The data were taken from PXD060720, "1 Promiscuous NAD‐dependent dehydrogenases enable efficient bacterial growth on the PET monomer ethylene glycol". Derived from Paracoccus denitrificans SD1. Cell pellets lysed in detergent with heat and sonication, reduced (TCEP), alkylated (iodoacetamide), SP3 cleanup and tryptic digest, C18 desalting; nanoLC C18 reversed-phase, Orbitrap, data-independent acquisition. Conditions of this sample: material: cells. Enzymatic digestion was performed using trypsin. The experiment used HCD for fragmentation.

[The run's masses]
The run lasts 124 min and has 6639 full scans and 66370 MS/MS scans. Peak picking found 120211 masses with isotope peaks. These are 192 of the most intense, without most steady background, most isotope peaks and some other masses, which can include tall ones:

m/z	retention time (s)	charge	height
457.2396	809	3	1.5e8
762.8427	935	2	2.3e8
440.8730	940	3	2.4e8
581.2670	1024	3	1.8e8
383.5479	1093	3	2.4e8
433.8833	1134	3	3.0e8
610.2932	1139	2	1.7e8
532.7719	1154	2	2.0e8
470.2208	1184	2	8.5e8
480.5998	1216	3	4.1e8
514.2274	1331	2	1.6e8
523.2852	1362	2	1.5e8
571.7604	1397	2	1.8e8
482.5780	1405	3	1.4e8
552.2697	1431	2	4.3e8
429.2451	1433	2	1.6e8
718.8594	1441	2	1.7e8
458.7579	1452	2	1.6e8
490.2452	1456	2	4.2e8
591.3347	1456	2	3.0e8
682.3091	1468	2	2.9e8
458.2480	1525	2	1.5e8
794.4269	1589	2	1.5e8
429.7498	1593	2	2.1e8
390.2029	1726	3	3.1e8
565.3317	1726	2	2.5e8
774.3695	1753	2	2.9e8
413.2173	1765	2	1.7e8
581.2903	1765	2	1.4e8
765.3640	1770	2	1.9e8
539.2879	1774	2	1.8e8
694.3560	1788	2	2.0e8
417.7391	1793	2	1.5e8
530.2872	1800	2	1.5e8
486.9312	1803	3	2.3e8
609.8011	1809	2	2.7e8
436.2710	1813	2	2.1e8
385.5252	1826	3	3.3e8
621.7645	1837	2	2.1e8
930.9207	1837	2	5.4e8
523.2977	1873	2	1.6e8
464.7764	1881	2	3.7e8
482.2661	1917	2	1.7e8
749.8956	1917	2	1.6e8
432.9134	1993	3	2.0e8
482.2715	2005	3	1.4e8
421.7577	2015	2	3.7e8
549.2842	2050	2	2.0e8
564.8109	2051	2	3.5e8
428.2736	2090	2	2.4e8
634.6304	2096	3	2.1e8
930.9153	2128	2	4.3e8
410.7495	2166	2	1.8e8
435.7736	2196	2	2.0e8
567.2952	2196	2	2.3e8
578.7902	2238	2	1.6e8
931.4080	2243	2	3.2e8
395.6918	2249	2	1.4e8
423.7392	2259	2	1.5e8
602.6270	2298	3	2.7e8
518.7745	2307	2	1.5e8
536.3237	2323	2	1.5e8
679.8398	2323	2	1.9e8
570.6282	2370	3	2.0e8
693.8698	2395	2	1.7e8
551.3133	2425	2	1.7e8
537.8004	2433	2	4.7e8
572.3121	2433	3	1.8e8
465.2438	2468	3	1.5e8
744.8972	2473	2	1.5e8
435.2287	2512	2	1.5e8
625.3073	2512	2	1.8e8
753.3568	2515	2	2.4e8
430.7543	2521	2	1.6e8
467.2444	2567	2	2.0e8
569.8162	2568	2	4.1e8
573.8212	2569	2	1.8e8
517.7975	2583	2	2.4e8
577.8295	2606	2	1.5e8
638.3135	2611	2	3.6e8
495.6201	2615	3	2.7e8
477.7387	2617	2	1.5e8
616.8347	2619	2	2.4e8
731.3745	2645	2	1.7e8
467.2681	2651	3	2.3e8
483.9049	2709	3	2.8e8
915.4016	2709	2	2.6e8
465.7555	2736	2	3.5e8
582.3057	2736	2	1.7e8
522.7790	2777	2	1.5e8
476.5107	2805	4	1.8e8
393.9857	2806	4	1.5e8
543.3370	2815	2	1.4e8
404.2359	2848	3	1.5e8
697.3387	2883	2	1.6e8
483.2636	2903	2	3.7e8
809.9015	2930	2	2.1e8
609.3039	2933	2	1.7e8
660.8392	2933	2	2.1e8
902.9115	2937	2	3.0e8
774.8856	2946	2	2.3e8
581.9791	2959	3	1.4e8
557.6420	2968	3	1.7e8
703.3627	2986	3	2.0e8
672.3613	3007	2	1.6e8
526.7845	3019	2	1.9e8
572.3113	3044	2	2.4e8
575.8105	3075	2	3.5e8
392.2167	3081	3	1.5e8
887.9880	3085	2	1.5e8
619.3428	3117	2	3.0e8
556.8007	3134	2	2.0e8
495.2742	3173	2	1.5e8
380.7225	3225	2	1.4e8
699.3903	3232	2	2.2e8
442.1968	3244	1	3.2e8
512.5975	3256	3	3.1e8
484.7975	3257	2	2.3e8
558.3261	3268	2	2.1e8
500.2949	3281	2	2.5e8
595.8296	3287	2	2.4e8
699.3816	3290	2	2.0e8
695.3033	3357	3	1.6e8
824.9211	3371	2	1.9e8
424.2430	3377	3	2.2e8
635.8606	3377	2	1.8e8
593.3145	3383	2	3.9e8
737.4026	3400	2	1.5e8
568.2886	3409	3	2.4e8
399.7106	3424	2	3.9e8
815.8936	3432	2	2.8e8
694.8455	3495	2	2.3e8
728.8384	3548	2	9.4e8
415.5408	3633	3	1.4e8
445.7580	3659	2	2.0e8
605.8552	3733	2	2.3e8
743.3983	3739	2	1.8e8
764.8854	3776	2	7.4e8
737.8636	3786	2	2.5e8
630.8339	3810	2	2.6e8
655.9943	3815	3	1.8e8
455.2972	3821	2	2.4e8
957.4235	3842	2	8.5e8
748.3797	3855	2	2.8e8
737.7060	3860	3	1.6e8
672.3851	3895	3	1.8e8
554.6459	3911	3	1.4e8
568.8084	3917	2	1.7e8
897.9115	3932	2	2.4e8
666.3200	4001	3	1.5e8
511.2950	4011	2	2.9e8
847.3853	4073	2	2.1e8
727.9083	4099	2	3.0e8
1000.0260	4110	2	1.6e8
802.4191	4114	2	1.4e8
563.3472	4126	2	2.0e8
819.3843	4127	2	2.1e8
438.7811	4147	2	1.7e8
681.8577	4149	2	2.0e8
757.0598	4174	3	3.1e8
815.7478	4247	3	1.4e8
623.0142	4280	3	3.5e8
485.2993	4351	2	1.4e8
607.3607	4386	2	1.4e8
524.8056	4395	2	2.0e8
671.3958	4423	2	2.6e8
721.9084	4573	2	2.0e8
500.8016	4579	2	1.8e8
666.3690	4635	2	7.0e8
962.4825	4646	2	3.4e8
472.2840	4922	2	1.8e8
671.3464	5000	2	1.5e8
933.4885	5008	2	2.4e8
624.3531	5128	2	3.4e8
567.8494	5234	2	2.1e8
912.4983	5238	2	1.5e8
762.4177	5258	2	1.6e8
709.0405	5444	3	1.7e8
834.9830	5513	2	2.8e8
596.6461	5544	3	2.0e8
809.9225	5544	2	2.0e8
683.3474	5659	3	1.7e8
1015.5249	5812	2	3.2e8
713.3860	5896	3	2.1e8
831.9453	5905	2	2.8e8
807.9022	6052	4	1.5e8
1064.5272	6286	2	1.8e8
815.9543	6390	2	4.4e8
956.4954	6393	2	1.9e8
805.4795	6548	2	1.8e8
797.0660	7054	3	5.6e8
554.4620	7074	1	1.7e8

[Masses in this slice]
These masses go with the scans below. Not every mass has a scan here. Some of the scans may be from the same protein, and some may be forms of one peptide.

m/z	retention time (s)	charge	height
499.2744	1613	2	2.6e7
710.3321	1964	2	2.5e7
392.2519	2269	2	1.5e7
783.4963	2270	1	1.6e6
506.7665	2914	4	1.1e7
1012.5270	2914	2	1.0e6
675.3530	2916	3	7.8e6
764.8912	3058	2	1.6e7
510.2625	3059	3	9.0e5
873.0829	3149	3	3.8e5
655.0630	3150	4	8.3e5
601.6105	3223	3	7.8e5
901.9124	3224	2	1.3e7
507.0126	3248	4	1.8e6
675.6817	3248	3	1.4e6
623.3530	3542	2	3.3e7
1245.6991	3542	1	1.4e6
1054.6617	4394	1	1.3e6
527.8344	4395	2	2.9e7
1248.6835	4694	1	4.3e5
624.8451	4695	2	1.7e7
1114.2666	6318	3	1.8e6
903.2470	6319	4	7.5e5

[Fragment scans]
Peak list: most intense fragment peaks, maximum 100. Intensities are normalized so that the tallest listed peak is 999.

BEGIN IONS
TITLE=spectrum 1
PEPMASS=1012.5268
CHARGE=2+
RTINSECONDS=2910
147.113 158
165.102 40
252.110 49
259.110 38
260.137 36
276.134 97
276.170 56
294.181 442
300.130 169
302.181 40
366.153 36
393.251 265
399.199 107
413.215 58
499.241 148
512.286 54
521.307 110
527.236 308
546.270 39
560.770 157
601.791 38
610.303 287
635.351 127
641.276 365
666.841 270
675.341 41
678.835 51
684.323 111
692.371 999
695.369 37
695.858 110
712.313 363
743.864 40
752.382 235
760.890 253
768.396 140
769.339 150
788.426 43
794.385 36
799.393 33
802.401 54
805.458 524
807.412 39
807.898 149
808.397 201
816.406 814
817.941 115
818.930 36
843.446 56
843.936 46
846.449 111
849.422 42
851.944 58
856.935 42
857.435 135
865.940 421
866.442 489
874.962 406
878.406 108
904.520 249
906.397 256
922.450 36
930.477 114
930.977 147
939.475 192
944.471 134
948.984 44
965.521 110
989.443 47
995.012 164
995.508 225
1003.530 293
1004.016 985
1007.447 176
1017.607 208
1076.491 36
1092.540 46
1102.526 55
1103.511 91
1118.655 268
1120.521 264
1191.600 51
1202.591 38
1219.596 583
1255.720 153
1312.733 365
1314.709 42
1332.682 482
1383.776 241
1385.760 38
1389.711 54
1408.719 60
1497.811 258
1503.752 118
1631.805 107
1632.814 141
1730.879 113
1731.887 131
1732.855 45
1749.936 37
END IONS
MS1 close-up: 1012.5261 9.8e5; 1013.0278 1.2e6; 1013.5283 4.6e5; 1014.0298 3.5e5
Fragment assignments: y1 +K = 147.113, y2 +F = 294.181, y3 +V = 393.251, y4 +Q = 521.307, y5 +N = 635.351, y6 +G = 692.371, y7 +I = 805.458, y8 +V = 904.520, y9 +L = 1017.607, y10 +T = 1118.655, y11 +H = 1255.720, y12 +G = 1312.733, y13 +A = 1383.776, y14 +N = 1497.811, y15^2+ +H = 817.941, y16^2+ +G = 846.449, y17^2+ +G = 874.962, b2 +FQ = 276.134, b5 +GGH = 527.236, b6 +N = 641.276, b7 +A = 712.313, b8 +G = 769.339, b9 +H = 906.397, b10 +T = 1007.447, b11 +L = 1120.521, b11^2+ = 560.770, b12 +V = 1219.596, b12^2+ = 610.303, b13 +I = 1332.682, b13^2+ = 666.841, b14 +G = 1389.711, b15 +N = 1503.752, b15^2+ = 752.382, b16 +Q = 1631.805, b16^2+ = 816.406, b17 +V = 1730.879, b17^2+ = 865.940, b18^2+ +F = 939.475, y2-18 = 276.170, y6-17 = 675.341, y7-17 = 788.426, y17-17 = 1731.887, y17-17^2+ = 866.442, b2-17 = 259.110, b10-18 = 989.443, b11-18 = 1102.526, b11-17 = 1103.511, b12-17^2+ = 601.791, b15-17^2+ = 743.864, b16-17^2+ = 807.898, b17-18^2+ = 856.935, b17-17^2+ = 857.435, b18-18^2+ = 930.477, a5 = 499.241, a7 = 684.323, a9 = 878.406, a11 = 1092.540, a12 = 1191.600, parent-18^2+ = 1003.530, parent-17^2+ = 1004.016, internal HN = 252.110, internal GNQ = 300.130, internal GGHN = 366.153, internal GNQV = 399.199, internal IGNQ = 413.215, b16-17^2+ isotope = 808.397, b18-18^2+ isotope = 930.977, b16 isotope = 1632.814
Candidates, best first:
1) FQGGHNAGHTLVIGNQVFK: 0.99

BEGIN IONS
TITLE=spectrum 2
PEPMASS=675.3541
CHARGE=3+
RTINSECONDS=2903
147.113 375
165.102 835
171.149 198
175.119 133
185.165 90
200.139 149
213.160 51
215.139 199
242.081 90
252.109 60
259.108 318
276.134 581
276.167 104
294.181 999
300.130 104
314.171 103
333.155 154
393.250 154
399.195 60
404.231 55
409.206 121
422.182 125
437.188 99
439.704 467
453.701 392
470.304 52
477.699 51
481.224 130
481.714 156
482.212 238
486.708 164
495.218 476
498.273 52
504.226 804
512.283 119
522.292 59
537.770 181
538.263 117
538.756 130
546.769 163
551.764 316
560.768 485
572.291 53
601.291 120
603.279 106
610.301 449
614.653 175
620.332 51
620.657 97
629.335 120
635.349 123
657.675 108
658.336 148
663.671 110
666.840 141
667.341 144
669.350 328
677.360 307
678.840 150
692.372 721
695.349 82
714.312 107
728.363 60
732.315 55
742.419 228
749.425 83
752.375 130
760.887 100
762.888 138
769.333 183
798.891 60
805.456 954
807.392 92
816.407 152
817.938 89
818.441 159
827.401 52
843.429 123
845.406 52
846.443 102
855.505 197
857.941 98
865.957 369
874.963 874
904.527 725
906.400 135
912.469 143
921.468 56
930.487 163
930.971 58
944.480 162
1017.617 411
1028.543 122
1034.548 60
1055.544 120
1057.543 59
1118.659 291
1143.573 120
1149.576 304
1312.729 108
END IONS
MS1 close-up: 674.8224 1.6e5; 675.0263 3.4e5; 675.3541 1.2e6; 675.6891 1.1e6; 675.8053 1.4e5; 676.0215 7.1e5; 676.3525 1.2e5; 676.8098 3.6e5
The same neutral mass as scan 1, in a different charge state and at about the same time. Shared peaks include that scan's y7, y8, y9, y10, y12, y15^2+, y16^2+ and y17^2+.
Fragment assignments: y1 +K = 147.113, y2 +F = 294.181, y3 +V = 393.250, y5 +NQ = 635.349, y6 +G = 692.372, y7 +I = 805.456, y8 +V = 904.527, y9 +L = 1017.617, y10 +T = 1118.659, y12 +GH = 1312.729, y15^2+ +HNA = 817.938, y16^2+ +G = 846.443, y17^2+ +G = 874.963, b2 +FQ = 276.134, b3 +G = 333.155, b8 = 769.333, b9 +H = 906.400, b9^2+ = 453.701, b10^2+ +T = 504.226, b11^2+ +L = 560.768, b12^2+ +V = 610.301, b13^2+ +I = 666.840, b14^2+ +G = 695.349, b15^2+ +N = 752.375, b16^2+ +Q = 816.407, y17-18^2+ = 865.957, b2-17 = 259.108, b10-18^2+ = 495.218, b11-18^2+ = 551.764, b12-18^2+ = 601.291, b13-17^2+ = 658.336, b16-18^2+ = 807.392, b18-17^2+ = 930.971, parent-18^3+ = 669.350, internal LV-28 = 185.165, internal LV = 213.160, internal TL = 215.139, internal HN = 252.109, internal GNQ = 300.130, internal GNQV = 399.195, b13^2+ isotope = 667.341, y15^2+ isotope = 818.441
Candidates, best first:
1) FQGGHNAGHTLVIGNQVFK: 0.99
Another precursor seems to contribute: AKDGDQIVIDFK, 2+, precursor 674.86. Ions: b2 = 200.139, y3 = 409.206, y4 = 522.292, y9 = 1034.548, y10 = 1149.576

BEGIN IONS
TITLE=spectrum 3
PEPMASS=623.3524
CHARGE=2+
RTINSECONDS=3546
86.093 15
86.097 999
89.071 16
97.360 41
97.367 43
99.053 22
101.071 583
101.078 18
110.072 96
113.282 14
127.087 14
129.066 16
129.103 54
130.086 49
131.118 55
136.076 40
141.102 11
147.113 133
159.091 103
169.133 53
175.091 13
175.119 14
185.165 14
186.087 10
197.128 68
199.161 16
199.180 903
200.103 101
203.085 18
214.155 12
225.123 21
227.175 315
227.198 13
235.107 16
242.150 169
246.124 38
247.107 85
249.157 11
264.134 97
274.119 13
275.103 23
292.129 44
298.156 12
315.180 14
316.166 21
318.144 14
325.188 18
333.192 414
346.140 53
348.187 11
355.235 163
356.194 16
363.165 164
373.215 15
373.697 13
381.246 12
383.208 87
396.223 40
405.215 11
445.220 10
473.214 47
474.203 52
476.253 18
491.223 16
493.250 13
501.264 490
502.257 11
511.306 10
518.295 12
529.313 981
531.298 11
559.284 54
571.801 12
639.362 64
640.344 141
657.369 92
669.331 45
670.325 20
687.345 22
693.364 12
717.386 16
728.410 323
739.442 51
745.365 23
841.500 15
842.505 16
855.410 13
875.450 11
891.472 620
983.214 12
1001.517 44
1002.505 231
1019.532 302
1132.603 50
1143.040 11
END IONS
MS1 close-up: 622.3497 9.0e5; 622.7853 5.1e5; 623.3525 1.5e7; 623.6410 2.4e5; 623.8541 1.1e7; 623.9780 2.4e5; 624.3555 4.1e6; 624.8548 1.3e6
Fragment assignments: y1 +K = 147.113, y2 +W = 333.192, y4 +PV = 529.313, y5 +Q = 657.369, y6 +A = 728.410, y7 +Y = 891.472, y8 +Q = 1019.532, y9 +L = 1132.603, b2 +LL = 227.175, b3 +Q = 355.235, b4 +Y = 518.295, b6 +AQ = 717.386, y1-18 = 129.103, y1-17 = 130.086, y2-18 = 315.180, y2-17 = 316.166, y4-18 = 511.306, y5-17 = 640.344, y6-17^2+ = 356.194, y8-17 = 1002.505, a2 = 199.180, internal PV-28 = 169.133, internal PV = 197.128, internal AQ = 200.103, internal LQ-28 = 214.155, internal YA = 235.107, internal LQ = 242.150, internal QY-28 = 264.134, internal QY = 292.129, internal QPV = 325.188, internal QYA = 363.165, internal PVW = 383.208, internal AQPV = 396.223, internal LQY = 405.215, internal LQYA = 476.253, internal QYAQ = 491.223, immonium L/I = 86.097, immonium Q = 101.071, immonium Y = 136.076, immonium W = 159.091
Candidates, best first:
1) LLQYAQPVWK: 0.99

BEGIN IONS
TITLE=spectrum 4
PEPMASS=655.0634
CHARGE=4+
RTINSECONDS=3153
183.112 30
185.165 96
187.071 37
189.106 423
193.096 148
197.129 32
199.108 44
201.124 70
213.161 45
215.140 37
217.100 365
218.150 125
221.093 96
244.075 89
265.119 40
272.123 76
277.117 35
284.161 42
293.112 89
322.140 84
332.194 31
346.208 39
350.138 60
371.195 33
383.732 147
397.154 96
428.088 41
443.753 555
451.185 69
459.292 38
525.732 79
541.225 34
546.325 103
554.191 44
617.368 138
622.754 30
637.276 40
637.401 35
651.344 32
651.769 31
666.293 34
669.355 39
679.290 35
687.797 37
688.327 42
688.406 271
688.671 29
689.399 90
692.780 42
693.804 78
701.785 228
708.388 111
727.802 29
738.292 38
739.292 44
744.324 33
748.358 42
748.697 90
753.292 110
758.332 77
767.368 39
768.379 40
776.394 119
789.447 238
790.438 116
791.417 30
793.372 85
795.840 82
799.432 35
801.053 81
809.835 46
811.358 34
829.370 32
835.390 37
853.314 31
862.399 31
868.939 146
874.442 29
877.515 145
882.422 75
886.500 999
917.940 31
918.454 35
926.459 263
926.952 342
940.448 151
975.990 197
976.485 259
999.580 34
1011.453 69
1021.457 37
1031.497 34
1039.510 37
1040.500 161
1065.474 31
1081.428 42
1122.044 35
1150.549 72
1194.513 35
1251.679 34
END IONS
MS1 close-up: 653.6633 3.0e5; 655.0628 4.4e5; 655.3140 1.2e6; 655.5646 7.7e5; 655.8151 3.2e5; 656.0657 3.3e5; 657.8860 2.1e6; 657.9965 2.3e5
Fragment assignments: y2 +AK = 218.150, y3 +Q = 346.208, y4 +L = 459.292, y5 +S = 546.325, y6 +A = 617.368, y7 +A = 688.406, y8 +T = 789.447, y9 +P = 886.500, y9^2+ = 443.753, y10 +L = 999.580, y12 +DH = 1251.679, y14^2+ +HY = 776.394, y16^2+ +GQ = 868.939, y17^2+ +D = 926.459, y18^2+ +V = 975.990, y19^2+ +E = 1040.500, y20^2+ +Y = 1122.044, y20^3+ = 748.358, y21^2+ +G = 1150.549, y21^3+ = 767.368, y22^3+ +T = 801.053, y23^3+ +C = 835.390, b2 +IC = 217.100, b14^2+ = 809.835, y2-17 = 201.124, y17-17^2+ = 917.940, y19-18^2+ = 1031.497, a2 = 189.106, internal GY-28 = 193.096, internal PT = 199.108, internal GY = 221.093, internal YE-28 = 265.119, internal VDG = 272.123, internal YE = 293.112, internal TGY = 322.140, internal TGYE = 451.185, y20^3+ isotope = 748.697, y18^2+ isotope = 976.485
Candidates, best first:
1) ICTGYEVDGQHYDHLPTAASLQAK: 0.90

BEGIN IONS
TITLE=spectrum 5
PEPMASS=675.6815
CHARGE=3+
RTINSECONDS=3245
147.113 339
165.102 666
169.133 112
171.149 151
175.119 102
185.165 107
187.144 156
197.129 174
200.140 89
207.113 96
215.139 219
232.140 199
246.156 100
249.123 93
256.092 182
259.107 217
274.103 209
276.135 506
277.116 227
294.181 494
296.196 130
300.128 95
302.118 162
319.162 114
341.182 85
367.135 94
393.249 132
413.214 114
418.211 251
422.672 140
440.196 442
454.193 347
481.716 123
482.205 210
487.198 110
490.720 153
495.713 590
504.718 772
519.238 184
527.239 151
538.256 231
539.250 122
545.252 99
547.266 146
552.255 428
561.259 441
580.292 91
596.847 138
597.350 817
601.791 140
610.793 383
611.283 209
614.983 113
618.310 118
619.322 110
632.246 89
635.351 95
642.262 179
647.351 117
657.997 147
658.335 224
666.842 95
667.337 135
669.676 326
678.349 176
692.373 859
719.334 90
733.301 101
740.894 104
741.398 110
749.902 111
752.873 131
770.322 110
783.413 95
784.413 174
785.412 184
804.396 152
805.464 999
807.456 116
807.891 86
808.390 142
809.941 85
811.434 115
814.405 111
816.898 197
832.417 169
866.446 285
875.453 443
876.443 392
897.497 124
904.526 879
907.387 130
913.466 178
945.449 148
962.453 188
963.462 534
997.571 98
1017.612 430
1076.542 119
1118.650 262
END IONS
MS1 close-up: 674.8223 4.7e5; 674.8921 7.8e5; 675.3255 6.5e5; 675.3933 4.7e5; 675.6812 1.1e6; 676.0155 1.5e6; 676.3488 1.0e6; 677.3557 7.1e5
Compared with scan 2, the neutral mass is about 0.98 Da heavier. Recurring here: that scan's y2, y3, y5, y6, y7, y8, y9 and y10. Shifted by that mass, divided by the ion's charge: that scan's b8 to 770.322, b9 to 907.387, b9^2+ to 454.193, b10^2+ to 504.718, b11^2+ to 561.259.
Fragment assignments: y1 +K = 147.113, y2 +F = 294.181, y3 +V = 393.249, y3^2+ = 197.129, y5 +NQ = 635.351, y6 +G = 692.373, y7 +I = 805.464, y8 +V = 904.526, y9 +L = 1017.612, y10 +T = 1118.650, y14^2+ = 749.902, y17^2+ +GGH = 875.453, b2 +FQ = 276.135, b5 +GGH = 527.239, b6 +N(deam) = 642.262, b8 +AG = 770.322, b9 +H = 907.387, b9^2+ = 454.193, b10^2+ +T = 504.718, b11^2+ +L = 561.259, b12^2+ +V = 610.793, b13^2+ +I = 667.337, b15^2+ +GN = 752.873, b16^2+ +Q = 816.898, y14-18^2+ = 740.894, y14-17^2+ = 741.398, b2-17 = 259.107, b10-18^2+ = 495.713, b11-18^2+ = 552.255, b12-18^2+ = 601.791, b13-18^2+ = 658.335, b16-18^2+ = 807.891, b16-17^2+ = 808.390, parent-18^3+ = 669.676, internal TL-28 = 187.144, internal TL = 215.139, internal GNQ = 300.128, internal GGHN(deam) = 367.135, internal IGNQ = 413.214
Candidates, best first:
1) FQGGHN(deam)AGHTLVIGNQVFK: 0.98

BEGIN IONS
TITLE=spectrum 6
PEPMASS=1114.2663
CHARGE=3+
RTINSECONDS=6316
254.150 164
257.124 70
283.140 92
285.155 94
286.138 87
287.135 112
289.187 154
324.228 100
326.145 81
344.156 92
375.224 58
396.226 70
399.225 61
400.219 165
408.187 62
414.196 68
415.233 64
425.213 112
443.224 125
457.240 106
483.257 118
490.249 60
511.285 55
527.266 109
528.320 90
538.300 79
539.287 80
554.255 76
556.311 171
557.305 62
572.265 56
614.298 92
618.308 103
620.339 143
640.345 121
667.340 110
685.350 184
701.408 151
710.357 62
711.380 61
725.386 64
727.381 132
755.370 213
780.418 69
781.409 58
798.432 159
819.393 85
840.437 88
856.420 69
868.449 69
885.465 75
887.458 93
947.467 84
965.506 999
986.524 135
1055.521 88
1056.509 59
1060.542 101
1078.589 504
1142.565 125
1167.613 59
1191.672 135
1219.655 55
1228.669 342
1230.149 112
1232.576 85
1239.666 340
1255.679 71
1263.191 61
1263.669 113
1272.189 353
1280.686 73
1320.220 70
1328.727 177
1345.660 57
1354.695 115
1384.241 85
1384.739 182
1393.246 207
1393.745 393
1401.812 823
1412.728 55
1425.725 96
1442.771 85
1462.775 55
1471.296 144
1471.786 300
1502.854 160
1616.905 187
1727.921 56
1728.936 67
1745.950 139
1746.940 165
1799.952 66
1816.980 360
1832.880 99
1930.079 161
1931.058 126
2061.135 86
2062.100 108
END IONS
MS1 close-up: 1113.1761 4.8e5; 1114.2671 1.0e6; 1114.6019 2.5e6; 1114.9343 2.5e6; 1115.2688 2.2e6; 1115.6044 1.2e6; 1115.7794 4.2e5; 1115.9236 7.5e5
Fragment assignments: y3 +LDK = 375.224, y4 +D = 490.249, y5 +Q = 618.308, y6 +H = 755.370, y7 +L = 868.449, y8 +P = 965.506, y8^2+ = 483.257, y9 +L = 1078.589, y10 +I = 1191.672, y12 +PL = 1401.812, y12^2+ = 701.408, y13 +T = 1502.854, y14 +N = 1616.905, y15 +E = 1745.950, y16 +A = 1816.980, y17 +I = 1930.079, y18 +M = 2061.135, y22^2+ = 1228.669, y23^2+ +S = 1272.189, y24^2+ +I = 1328.727, y25^2+ +E = 1393.246, y26^2+ +V = 1442.771, y27^2+ +G = 1471.296, b4 = 400.219, b5 +G = 457.240, b6 +V = 556.311, b7 +E = 685.350, b8 +I = 798.432, b9 +S = 885.465, b12 +PAN = 1167.613, b13 +L = 1280.686, y15-18 = 1727.921, y15-17 = 1728.936, y16-17 = 1799.952, y22-18^2+ = 1219.655, y23-18^2+ = 1263.191, y24-17^2+ = 1320.220, y25-18^2+ = 1384.241, y25-17^2+ = 1384.739, y27-17^2+ = 1462.775, b3-18 = 254.150, b6-18 = 538.300, b6-17 = 539.287, b7-18 = 667.340, b8-18 = 780.418, b8-17 = 781.409, b13-17 = 1263.669, internal AQG = 257.124, internal PAN = 283.140, internal QGV = 285.155, internal GVE = 286.138, internal SAQ = 287.135, internal PLI = 324.228, internal SAQG = 344.156, internal PANL = 396.226, internal GVEI = 399.225, internal QGVE = 414.196, internal PANLM = 527.266, internal PANLMI = 640.345, y25^2+ isotope = 1393.745, y27^2+ isotope = 1471.786, y15 isotope = 1746.940
Candidates, best first:
1) LSAQGVEISPANLMIAENTPLILPLHQDLDK: 0.99

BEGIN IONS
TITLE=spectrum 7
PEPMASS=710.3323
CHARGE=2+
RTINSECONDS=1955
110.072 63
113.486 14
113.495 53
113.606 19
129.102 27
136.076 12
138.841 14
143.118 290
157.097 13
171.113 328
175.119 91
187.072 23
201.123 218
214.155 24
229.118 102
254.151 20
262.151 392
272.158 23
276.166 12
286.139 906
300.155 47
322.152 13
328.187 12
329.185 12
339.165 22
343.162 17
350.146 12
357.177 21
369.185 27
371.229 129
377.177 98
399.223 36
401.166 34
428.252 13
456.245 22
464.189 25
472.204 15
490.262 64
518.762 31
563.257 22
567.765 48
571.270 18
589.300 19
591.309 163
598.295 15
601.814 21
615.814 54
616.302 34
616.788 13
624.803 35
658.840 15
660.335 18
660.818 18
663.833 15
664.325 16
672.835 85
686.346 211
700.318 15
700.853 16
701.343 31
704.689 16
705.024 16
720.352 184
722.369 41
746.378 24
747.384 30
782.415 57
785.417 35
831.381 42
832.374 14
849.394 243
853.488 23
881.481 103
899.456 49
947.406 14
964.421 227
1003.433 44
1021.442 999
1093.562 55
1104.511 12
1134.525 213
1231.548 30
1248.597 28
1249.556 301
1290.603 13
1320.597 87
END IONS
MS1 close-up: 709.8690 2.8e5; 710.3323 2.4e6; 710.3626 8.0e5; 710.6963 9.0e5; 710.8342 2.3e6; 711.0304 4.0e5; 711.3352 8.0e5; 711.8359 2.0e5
Fragment assignments: y1 +R = 175.119, y2 +S = 262.151, y3 +D = 377.177, y4 +L = 490.262, y5 +T = 591.309, y6 +E = 720.352, y7 +E = 849.394, y8 +D = 964.421, y9 +G = 1021.442, y10 +L = 1134.525, y10^2+ = 567.765, y11 +D = 1249.556, y12 +A = 1320.597, b2 +VA = 171.113, b3 +D = 286.139, b4 +L = 399.223, b5 +G = 456.245, b6 +D = 571.270, b7 +E = 700.318, y7-18 = 831.381, y7-17 = 832.374, y9-18 = 1003.433, y11-18 = 1231.548, a2 = 143.118, a4 = 371.229, a5 = 428.252, internal AD = 187.072, internal DL-28 = 201.123, internal DL = 229.118, internal ADL = 300.155, internal ADLG = 357.177, internal DLGD = 401.166
Candidates, best first:
1) VADLGDEETLDSR: 0.99
Another precursor seems to contribute: RPDQTIAVPDHNVPTTPDR, 3+, precursor 710.36. Ions: b3 = 369.185, b5 = 598.295, y6 = 686.346, b7 = 782.415, y7 = 785.417, b8 = 881.481, y8 = 899.456, b10 = 1093.562, y11 = 1248.597

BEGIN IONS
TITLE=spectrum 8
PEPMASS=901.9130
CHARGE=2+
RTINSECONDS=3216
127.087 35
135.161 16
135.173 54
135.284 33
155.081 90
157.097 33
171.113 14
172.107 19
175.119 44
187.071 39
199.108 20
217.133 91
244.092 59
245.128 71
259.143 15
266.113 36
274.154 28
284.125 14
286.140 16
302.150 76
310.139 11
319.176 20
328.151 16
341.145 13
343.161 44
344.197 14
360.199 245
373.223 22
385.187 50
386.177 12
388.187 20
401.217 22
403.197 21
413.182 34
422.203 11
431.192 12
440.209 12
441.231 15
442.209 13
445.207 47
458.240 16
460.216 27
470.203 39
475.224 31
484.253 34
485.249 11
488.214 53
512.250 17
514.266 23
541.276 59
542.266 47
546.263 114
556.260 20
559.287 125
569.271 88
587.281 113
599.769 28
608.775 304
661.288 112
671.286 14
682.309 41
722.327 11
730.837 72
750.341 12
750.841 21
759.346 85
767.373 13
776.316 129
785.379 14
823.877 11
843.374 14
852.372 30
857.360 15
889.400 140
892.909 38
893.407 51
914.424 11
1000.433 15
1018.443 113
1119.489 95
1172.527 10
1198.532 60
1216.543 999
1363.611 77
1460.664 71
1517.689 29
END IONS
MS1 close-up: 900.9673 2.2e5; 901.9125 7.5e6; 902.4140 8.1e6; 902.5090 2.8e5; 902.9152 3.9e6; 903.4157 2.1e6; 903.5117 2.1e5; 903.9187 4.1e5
Fragment assignments: y1 +R = 175.119, y3 +GQ = 360.199, y4 +D = 475.224, y5 +A = 546.263, y6 +D = 661.288, y7 +D = 776.316, y8 +L = 889.400, y8^2+ = 445.207, y9 +E = 1018.443, y10 +T = 1119.489, y11 +P = 1216.543, y11^2+ = 608.775, y12 +F = 1363.611, y12^2+ = 682.309, y13 +P = 1460.664, y13^2+ = 730.837, y14 +G = 1517.689, y14^2+ = 759.346, y16^2+ +GE = 852.372, b2 +VG = 157.097, b3 +E = 286.140, b4 +G = 343.161, b5 +P = 440.209, b6 +F = 587.281, b8 +PT = 785.379, b9 +E = 914.424, y9-18 = 1000.433, y11-18 = 1198.532, y11-18^2+ = 599.769, y13-17^2+ = 722.327, y14-18^2+ = 750.341, y16-18^2+ = 843.374, b5-18 = 422.203, b6-18 = 569.271, b8-18 = 767.373, a6 = 559.287, parent-18^2+ = 892.909, parent-17^2+ = 893.407, internal GP-28 = 127.087, internal GP = 155.081, internal PT-28 = 171.113, internal GE = 187.071, internal PT = 199.108, internal PF-28 = 217.133, internal GEG = 244.092, internal PF = 245.128, internal EGP-18 = 266.113, internal EGP = 284.125, internal GPF = 302.150, internal PTE-18 = 310.139, internal PTE = 328.151, internal GEGP = 341.145, internal EGPF = 431.192, internal PTEL = 441.231, internal PTELD = 556.260, internal PTELDD = 671.286, y14-18^2+ isotope = 750.841
Candidates, best first:
1) VGEGPFPTELDDADGQR: 0.99

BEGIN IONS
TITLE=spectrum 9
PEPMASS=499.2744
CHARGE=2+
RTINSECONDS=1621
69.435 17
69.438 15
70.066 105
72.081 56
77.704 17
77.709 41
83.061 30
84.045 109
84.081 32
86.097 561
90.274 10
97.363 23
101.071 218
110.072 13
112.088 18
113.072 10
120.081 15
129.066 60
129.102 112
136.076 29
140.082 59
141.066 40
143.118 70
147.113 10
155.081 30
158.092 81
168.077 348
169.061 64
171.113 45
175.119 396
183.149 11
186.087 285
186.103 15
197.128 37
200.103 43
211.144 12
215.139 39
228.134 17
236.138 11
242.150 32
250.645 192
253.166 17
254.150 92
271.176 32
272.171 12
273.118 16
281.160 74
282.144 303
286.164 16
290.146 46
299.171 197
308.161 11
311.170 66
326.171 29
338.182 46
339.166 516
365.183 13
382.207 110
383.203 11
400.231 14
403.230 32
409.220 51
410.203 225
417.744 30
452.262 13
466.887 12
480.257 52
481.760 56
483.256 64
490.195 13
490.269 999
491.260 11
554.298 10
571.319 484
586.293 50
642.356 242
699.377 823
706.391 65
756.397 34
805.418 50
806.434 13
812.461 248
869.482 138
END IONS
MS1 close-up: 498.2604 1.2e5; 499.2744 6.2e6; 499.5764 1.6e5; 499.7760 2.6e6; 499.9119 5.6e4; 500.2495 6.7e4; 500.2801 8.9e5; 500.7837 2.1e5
Fragment assignments: y1 +R = 175.119, y2 +D = 290.146, y3 +I = 403.230, y5 +AP = 571.319, y5^2+ = 286.164, y6 +A = 642.356, y7 +G = 699.377, y8 +L = 812.461, y9 +G = 869.482, b2 +QG = 186.087, b3 +L = 299.171, y2-17 = 273.118, y4-17 = 483.256, y5-17 = 554.298, b2-18 = 168.077, b2-17 = 169.061, b3-18 = 281.160, b3-17 = 282.144, b4-18 = 338.182, b4-17 = 339.166, b5-18 = 409.220, b5-17 = 410.203, b6-18 = 480.257, b9-18 = 805.418, a1 = 101.071, a2 = 158.092, a3 = 271.176, parent-18^2+ = 490.269, internal GA = 129.066, internal GL-28 = 143.118, internal GL = 171.113, internal PI-28 = 183.149, internal GAA = 200.103, internal PI = 211.144, internal GLG = 228.134, internal LGA = 242.150, internal PID = 326.171, immonium P = 70.066, immonium Q-17 = 84.045, immonium L/I = 86.097, immonium R-17 = 112.088
Candidates, best first:
1) QGLGAAPIDR: 0.99

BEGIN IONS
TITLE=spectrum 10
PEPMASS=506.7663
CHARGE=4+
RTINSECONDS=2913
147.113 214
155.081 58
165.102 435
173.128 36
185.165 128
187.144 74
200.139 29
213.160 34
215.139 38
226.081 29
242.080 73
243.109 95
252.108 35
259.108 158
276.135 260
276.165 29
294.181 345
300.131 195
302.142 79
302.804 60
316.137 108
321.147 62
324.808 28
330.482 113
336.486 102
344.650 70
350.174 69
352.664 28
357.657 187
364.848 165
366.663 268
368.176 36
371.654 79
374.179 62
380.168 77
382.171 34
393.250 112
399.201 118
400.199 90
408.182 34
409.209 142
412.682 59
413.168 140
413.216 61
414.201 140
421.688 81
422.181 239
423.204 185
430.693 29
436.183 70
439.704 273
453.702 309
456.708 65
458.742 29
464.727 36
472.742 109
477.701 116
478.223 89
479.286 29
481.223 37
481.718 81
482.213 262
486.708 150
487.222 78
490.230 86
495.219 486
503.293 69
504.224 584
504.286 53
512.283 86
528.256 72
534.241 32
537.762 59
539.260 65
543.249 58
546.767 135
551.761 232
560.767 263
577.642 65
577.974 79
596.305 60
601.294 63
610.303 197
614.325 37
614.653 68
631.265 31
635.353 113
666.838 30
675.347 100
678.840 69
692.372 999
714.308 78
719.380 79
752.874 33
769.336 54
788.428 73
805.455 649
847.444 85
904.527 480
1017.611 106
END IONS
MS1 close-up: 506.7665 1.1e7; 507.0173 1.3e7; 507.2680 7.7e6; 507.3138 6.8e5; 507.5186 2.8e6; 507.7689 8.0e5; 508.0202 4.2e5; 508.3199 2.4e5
The same neutral mass as scan 1, in a different charge state and at about the same time. Shared peaks include that scan's y1, y2, y3, y5, y6, y7, y8 and y9.
Fragment assignments: y1 +K = 147.113, y2 +F = 294.181, y3 +V = 393.250, y5 +NQ = 635.353, y6 +G = 692.372, y7 +I = 805.455, y8 +V = 904.527, y9 +L = 1017.611, b2 +FQ = 276.135, b6^2+ = 321.147, b8 +AG = 769.336, b9^2+ +H = 453.702, b9^3+ = 302.804, b10^2+ +T = 504.224, b10^3+ = 336.486, b11^2+ +L = 560.767, b11^3+ = 374.179, b12^2+ +V = 610.303, b13^2+ +I = 666.838, y4-17 = 504.286, y6-17 = 675.347, y7-17 = 788.428, b2-17 = 259.108, b10-18^2+ = 495.219, b11-18^2+ = 551.761, b12-18^2+ = 601.294, internal LV-28 = 185.165, internal TL-28 = 187.144, internal LV = 213.160, internal TL = 215.139, internal NQ = 243.109, internal HN = 252.108, internal GNQ = 300.131, internal QGGH = 380.168, internal GNQV = 399.201, internal IGNQ = 413.216
Candidates, best first:
1) FQGGHNAGHTLVIGNQVFK: 0.99

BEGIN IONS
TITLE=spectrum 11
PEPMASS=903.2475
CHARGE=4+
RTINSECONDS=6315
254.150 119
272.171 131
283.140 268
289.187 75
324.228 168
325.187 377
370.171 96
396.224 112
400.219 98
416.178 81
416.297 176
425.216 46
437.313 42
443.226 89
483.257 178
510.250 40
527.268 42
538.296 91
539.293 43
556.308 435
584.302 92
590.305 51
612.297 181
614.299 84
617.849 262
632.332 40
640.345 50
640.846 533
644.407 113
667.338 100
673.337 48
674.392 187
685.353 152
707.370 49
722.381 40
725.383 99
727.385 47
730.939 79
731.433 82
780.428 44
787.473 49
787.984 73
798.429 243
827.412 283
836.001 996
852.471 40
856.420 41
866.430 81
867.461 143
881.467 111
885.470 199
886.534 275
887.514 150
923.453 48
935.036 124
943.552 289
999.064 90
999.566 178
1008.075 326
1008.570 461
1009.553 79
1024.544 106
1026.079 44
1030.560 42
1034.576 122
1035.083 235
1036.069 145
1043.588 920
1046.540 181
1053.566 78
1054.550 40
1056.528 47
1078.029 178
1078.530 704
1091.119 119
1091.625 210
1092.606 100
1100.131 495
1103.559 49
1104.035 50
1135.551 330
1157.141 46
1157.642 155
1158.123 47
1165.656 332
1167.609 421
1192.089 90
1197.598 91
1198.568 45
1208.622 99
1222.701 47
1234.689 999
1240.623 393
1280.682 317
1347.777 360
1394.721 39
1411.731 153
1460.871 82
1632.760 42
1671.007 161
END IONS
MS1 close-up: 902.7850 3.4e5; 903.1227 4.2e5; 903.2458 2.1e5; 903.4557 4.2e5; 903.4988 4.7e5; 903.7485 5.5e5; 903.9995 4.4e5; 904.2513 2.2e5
Compared with scan 6, the neutral mass is about 269.18 Da heavier. The peaks in common include that scan's b4, b6, b7, b8, b9, b12 and b13. Shifted by that mass, divided by the ion's charge: that scan's y3 to 644.407 (y5 here), y6 to 1024.544 (y8 here), y8 to 1234.689 (y10 here), y8^2+ to 617.849 (y10^2+ here), y9 to 1347.777 (y11 here).
Fragment assignments: y3 +KLR = 416.297, y5 +LD = 644.407, y8 +HQD = 1024.544, y10 +PL = 1234.689, y10^2+ = 617.849, y11 +L = 1347.777, y11^2+ = 674.392, y12 +I = 1460.871, y12^2+ = 730.939, y13^2+ +L = 787.473, y14 +P = 1671.007, y14^2+ = 836.001, y15^2+ +T = 886.534, y16^2+ +N = 943.552, y17^2+ +E = 1008.075, y18^2+ +A = 1043.588, y19^2+ +I = 1100.131, y20^2+ +M = 1165.656, b4 = 400.219, b6 +GV = 556.308, b7 +E = 685.353, b8 +I = 798.429, b9 +S = 885.470, b11 +PA = 1053.566, b12 +N = 1167.609, b13 +L = 1280.682, b14 +M = 1411.731, y16-17^2+ = 935.036, y17-18^2+ = 999.064, y17-17^2+ = 999.566, y18-18^2+ = 1034.576, y18-17^2+ = 1035.083, y19-18^2+ = 1091.119, y19-17^2+ = 1091.625, y20-17^2+ = 1157.141, b3-18 = 254.150, b6-18 = 538.296, b6-17 = 539.293, b7-18 = 667.338, b8-18 = 780.428, b9-18 = 867.461, b14-17 = 1394.721, internal PAN = 283.140, internal PLI = 324.228, internal SPAN = 370.171, internal PANL = 396.224, internal AENT = 416.178, internal PLIL = 437.313, internal PANLM = 527.268, internal PANLMI = 640.345, y17^2+ isotope = 1008.570
Candidates, best first:
1) LSAQGVEISPANLMIAENTPLILPLHQDLDKLR: 0.99

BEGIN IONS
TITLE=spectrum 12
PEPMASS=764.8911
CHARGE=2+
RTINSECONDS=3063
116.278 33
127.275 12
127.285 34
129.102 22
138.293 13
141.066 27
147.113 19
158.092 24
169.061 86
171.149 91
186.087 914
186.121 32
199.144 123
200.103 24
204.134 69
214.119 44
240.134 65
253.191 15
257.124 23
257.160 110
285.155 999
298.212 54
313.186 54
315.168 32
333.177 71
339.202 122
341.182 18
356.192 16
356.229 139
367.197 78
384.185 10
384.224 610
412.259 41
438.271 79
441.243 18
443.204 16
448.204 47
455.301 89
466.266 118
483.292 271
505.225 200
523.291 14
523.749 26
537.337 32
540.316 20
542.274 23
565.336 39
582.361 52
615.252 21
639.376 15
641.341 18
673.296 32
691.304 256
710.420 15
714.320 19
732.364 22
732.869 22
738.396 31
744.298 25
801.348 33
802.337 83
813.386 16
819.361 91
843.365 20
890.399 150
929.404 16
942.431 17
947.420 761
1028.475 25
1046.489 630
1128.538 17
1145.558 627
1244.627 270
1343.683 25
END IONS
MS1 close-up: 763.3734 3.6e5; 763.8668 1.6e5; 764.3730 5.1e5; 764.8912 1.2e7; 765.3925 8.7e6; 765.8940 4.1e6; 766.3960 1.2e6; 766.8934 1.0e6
Fragment assignments: y1 +K = 147.113, y2 +G = 204.134, y3 +E = 333.177, y4 +D = 448.204, y5 +G = 505.225, y6 +W = 691.304, y7 +Q = 819.361, y8 +A = 890.399, y9 +G = 947.420, y10 +V = 1046.489, y10^2+ = 523.749, y11 +V = 1145.558, y12 +V = 1244.627, y13 +V = 1343.683, b2 +AN = 186.087, b3 +V = 285.155, b4 +V = 384.224, b5 +V = 483.292, b6 +V = 582.361, b7 +G = 639.376, b8 +A = 710.420, y1-18 = 129.102, y2-18 = 186.121, y3-18 = 315.168, y6-18 = 673.296, y7-18 = 801.348, y7-17 = 802.337, y9-18 = 929.404, y10-18 = 1028.475, y11-17 = 1128.538, b2-17 = 169.061, b4-17 = 367.197, b5-17 = 466.266, b6-17 = 565.336, a2 = 158.092, a3 = 257.160, a4 = 356.229, a5 = 455.301, internal VV-28 = 171.149, internal VV = 199.144, internal AQ = 200.103, internal NV = 214.119, internal GAQ = 257.124, internal VVV = 298.212, internal NVV = 313.186, internal VGAQ = 356.192, internal GAQW = 443.204
Candidates, best first:
1) ANVVVVGAQWGDEGK: 0.99

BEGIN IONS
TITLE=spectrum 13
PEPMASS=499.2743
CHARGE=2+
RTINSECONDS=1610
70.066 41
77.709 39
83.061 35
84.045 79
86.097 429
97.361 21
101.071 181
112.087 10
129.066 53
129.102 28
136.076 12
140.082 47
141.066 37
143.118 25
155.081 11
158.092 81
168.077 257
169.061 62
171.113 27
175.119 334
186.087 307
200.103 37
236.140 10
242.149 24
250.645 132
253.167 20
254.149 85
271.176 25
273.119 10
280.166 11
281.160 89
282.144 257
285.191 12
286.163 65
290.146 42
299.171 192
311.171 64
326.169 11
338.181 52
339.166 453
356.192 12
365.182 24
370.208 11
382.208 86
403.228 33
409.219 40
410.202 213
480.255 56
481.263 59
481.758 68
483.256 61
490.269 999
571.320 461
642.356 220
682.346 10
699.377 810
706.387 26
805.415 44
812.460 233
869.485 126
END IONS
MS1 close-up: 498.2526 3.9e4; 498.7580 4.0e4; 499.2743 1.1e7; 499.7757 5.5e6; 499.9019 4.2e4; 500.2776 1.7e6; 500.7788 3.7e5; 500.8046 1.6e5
Same precursor as scan 9 and at about the same time. Shared peaks include scan 9's y2, y3, y5, y5^2+, y6, y7, y8 and y9.
Fragment assignments: y1 +R = 175.119, y2 +D = 290.146, y3 +I = 403.228, y5 +AP = 571.320, y5^2+ = 286.163, y6 +A = 642.356, y7 +G = 699.377, y8 +L = 812.460, y9 +G = 869.485, b2 +QG = 186.087, b3 +L = 299.171, b4 +G = 356.192, y2-17 = 273.119, y4-17 = 483.256, y7-17 = 682.346, b2-18 = 168.077, b2-17 = 169.061, b3-18 = 281.160, b3-17 = 282.144, b4-18 = 338.181, b4-17 = 339.166, b5-18 = 409.219, b5-17 = 410.202, b6-18 = 480.255, b9-18 = 805.415, a1 = 101.071, a2 = 158.092, a3 = 271.176, parent-18^2+ = 490.269, internal GA = 129.066, internal GL-28 = 143.118, internal GL = 171.113, internal GAA = 200.103, internal LGA = 242.149, internal PID = 326.169, immonium P = 70.066, immonium Q-17 = 84.045, immonium L/I = 86.097, immonium R-17 = 112.087
Candidates, best first:
1) QGLGAAPIDR: 0.99

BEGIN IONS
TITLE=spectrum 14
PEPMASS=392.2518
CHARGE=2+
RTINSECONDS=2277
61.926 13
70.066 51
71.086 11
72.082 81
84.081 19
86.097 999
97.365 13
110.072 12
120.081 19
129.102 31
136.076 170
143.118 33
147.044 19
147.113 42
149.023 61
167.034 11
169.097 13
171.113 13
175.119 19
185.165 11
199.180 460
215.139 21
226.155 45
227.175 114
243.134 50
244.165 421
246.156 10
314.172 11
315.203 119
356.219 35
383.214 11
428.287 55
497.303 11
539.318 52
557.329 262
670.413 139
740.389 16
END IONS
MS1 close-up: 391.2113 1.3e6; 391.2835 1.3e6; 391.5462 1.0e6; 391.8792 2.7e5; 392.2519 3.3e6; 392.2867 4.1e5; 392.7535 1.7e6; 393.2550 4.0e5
Fragment assignments: y1 +K = 147.113, y2 +P = 244.165, y3 +A = 315.203, y4 +I = 428.287, y5 +E = 557.329, y6 +L = 670.413, b2 +LL = 227.175, b3 +E = 356.219, y1-18 = 129.102, y2-18 = 226.155, y5-18 = 539.318, a2 = 199.180, internal AP = 169.097, internal LE-28 = 215.139, internal LE = 243.134, internal EIA = 314.172, immonium P = 70.066, immonium K-17 = 84.081, immonium L/I = 86.097
Candidates, best first:
1) LLEIAPK: 0.99

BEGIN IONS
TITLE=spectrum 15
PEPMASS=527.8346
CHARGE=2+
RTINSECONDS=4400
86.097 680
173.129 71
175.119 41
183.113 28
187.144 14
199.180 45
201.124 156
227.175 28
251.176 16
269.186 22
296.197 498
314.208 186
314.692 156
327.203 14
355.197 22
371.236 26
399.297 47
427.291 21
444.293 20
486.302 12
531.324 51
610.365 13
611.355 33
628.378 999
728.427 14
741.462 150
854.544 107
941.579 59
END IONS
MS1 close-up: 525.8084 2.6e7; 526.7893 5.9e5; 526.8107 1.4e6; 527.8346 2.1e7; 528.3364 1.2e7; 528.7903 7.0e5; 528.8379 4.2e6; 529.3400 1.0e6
Fragment assignments: y1 +R = 175.119, y4 +GIV = 444.293, y5 +S = 531.324, y6 +P = 628.378, y6^2+ = 314.692, y7 +L = 741.462, y7^2+ = 371.236, y8 +L = 854.544, y9 +S = 941.579, b2 +LS = 201.124, b3 +L = 314.208, b4 +L = 427.291, y6-18 = 610.365, y6-17 = 611.355, b2-18 = 183.113, b3-18 = 296.197, a2 = 173.129, a4 = 399.297, internal LL-28 = 199.180, internal LL = 227.175, internal LPSG = 355.197, immonium L/I = 86.097
Candidates, best first:
1) LSLLPSGIVR: 0.99

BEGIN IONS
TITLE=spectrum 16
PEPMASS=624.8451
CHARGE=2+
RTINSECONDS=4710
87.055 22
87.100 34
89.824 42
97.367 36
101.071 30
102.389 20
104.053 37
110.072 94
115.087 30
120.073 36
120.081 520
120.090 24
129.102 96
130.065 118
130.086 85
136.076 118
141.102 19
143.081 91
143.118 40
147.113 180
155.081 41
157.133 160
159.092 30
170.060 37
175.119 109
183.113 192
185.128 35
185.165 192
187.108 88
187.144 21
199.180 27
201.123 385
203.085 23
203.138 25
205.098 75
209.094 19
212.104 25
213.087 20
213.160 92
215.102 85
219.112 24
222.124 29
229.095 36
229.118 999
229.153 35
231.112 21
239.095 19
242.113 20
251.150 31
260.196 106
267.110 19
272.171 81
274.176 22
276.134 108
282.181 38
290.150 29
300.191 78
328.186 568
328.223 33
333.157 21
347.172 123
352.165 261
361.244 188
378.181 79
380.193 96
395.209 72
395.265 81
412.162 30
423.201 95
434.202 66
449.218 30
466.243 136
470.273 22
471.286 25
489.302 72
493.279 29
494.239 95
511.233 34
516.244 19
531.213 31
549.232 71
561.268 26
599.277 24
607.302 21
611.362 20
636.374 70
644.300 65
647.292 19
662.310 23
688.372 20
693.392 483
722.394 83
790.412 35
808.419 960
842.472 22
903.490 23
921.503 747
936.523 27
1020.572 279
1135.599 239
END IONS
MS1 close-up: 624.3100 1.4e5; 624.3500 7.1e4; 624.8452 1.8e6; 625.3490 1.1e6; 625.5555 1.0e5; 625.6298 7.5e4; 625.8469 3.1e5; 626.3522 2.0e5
Fragment assignments: y1 +K = 147.113, y2 +L = 260.196, y3 +T = 361.244, y4 +Q = 489.302, y5 +F = 636.374, y6 +G = 693.392, y7 +D = 808.419, y8 +L = 921.503, y9 +V = 1020.572, y10 +D = 1135.599, b2 +LD = 229.118, b3 +V = 328.186, y1-18 = 129.102, y1-17 = 130.086, y7-18 = 790.412, y8-18 = 903.490, a2 = 201.123, a3 = 300.191, internal VL-28 = 185.165, internal DV-28 = 187.108, internal GF = 205.098, internal VL = 213.160, internal DV = 215.102, internal FQ = 276.134, internal GFQ = 333.157, internal GFQT = 434.202, immonium Q = 101.071, immonium F = 120.081
Candidates, best first:
1) LDVLDGFQTLK: 0.99

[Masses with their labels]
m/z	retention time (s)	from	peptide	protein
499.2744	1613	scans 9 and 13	QGLGAAPIDR	purA
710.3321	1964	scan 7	VADLGDEETLDSR	purA
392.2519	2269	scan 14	LLEIAPK	purA
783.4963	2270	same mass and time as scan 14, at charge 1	LLEIAPK	purA
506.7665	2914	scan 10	FQGGHNAGHTLVIGNQVFK	purA
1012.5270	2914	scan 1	FQGGHNAGHTLVIGNQVFK	purA
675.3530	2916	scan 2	FQGGHNAGHTLVIGNQVFK	purA
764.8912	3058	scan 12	ANVVVVGAQWGDEGK	purA
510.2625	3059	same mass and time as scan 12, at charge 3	ANVVVVGAQWGDEGK	purA
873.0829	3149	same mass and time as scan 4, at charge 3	ICTGYEVDGQHYDHLPTAASLQAK	purA
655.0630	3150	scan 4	ICTGYEVDGQHYDHLPTAASLQAK	purA
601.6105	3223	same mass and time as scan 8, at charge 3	VGEGPFPTELDDADGQR	purA
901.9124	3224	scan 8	VGEGPFPTELDDADGQR	purA
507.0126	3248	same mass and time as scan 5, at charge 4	FQGGHN(deam)AGHTLVIGNQVFK	purA
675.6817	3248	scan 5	FQGGHN(deam)AGHTLVIGNQVFK	purA
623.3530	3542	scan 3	LLQYAQPVWK	purA
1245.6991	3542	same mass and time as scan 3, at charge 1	LLQYAQPVWK	purA
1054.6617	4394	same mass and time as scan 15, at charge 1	LSLLPSGIVR	purA
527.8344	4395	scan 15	LSLLPSGIVR	purA
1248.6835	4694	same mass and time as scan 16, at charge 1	LDVLDGFQTLK	purA
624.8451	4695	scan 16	LDVLDGFQTLK	purA
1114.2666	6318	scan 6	LSAQGVEISPANLMIAENTPLILPLHQDLDK	purA
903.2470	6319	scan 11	LSAQGVEISPANLMIAENTPLILPLHQDLDKLR	purA

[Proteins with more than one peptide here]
- Scans 1, 2, 3, 4, 5, 6, 7, 8, 9, 10, 11, 12, 13, 14, 15 and 16: 12 peptides of Adenylosuccinate synthetase (purA, A1AZM1). These scans cover residues 2-16, 33-61, 86-118, 149-161, 174-183, 190-206, 273-289 and 332-366 of its 430 residues.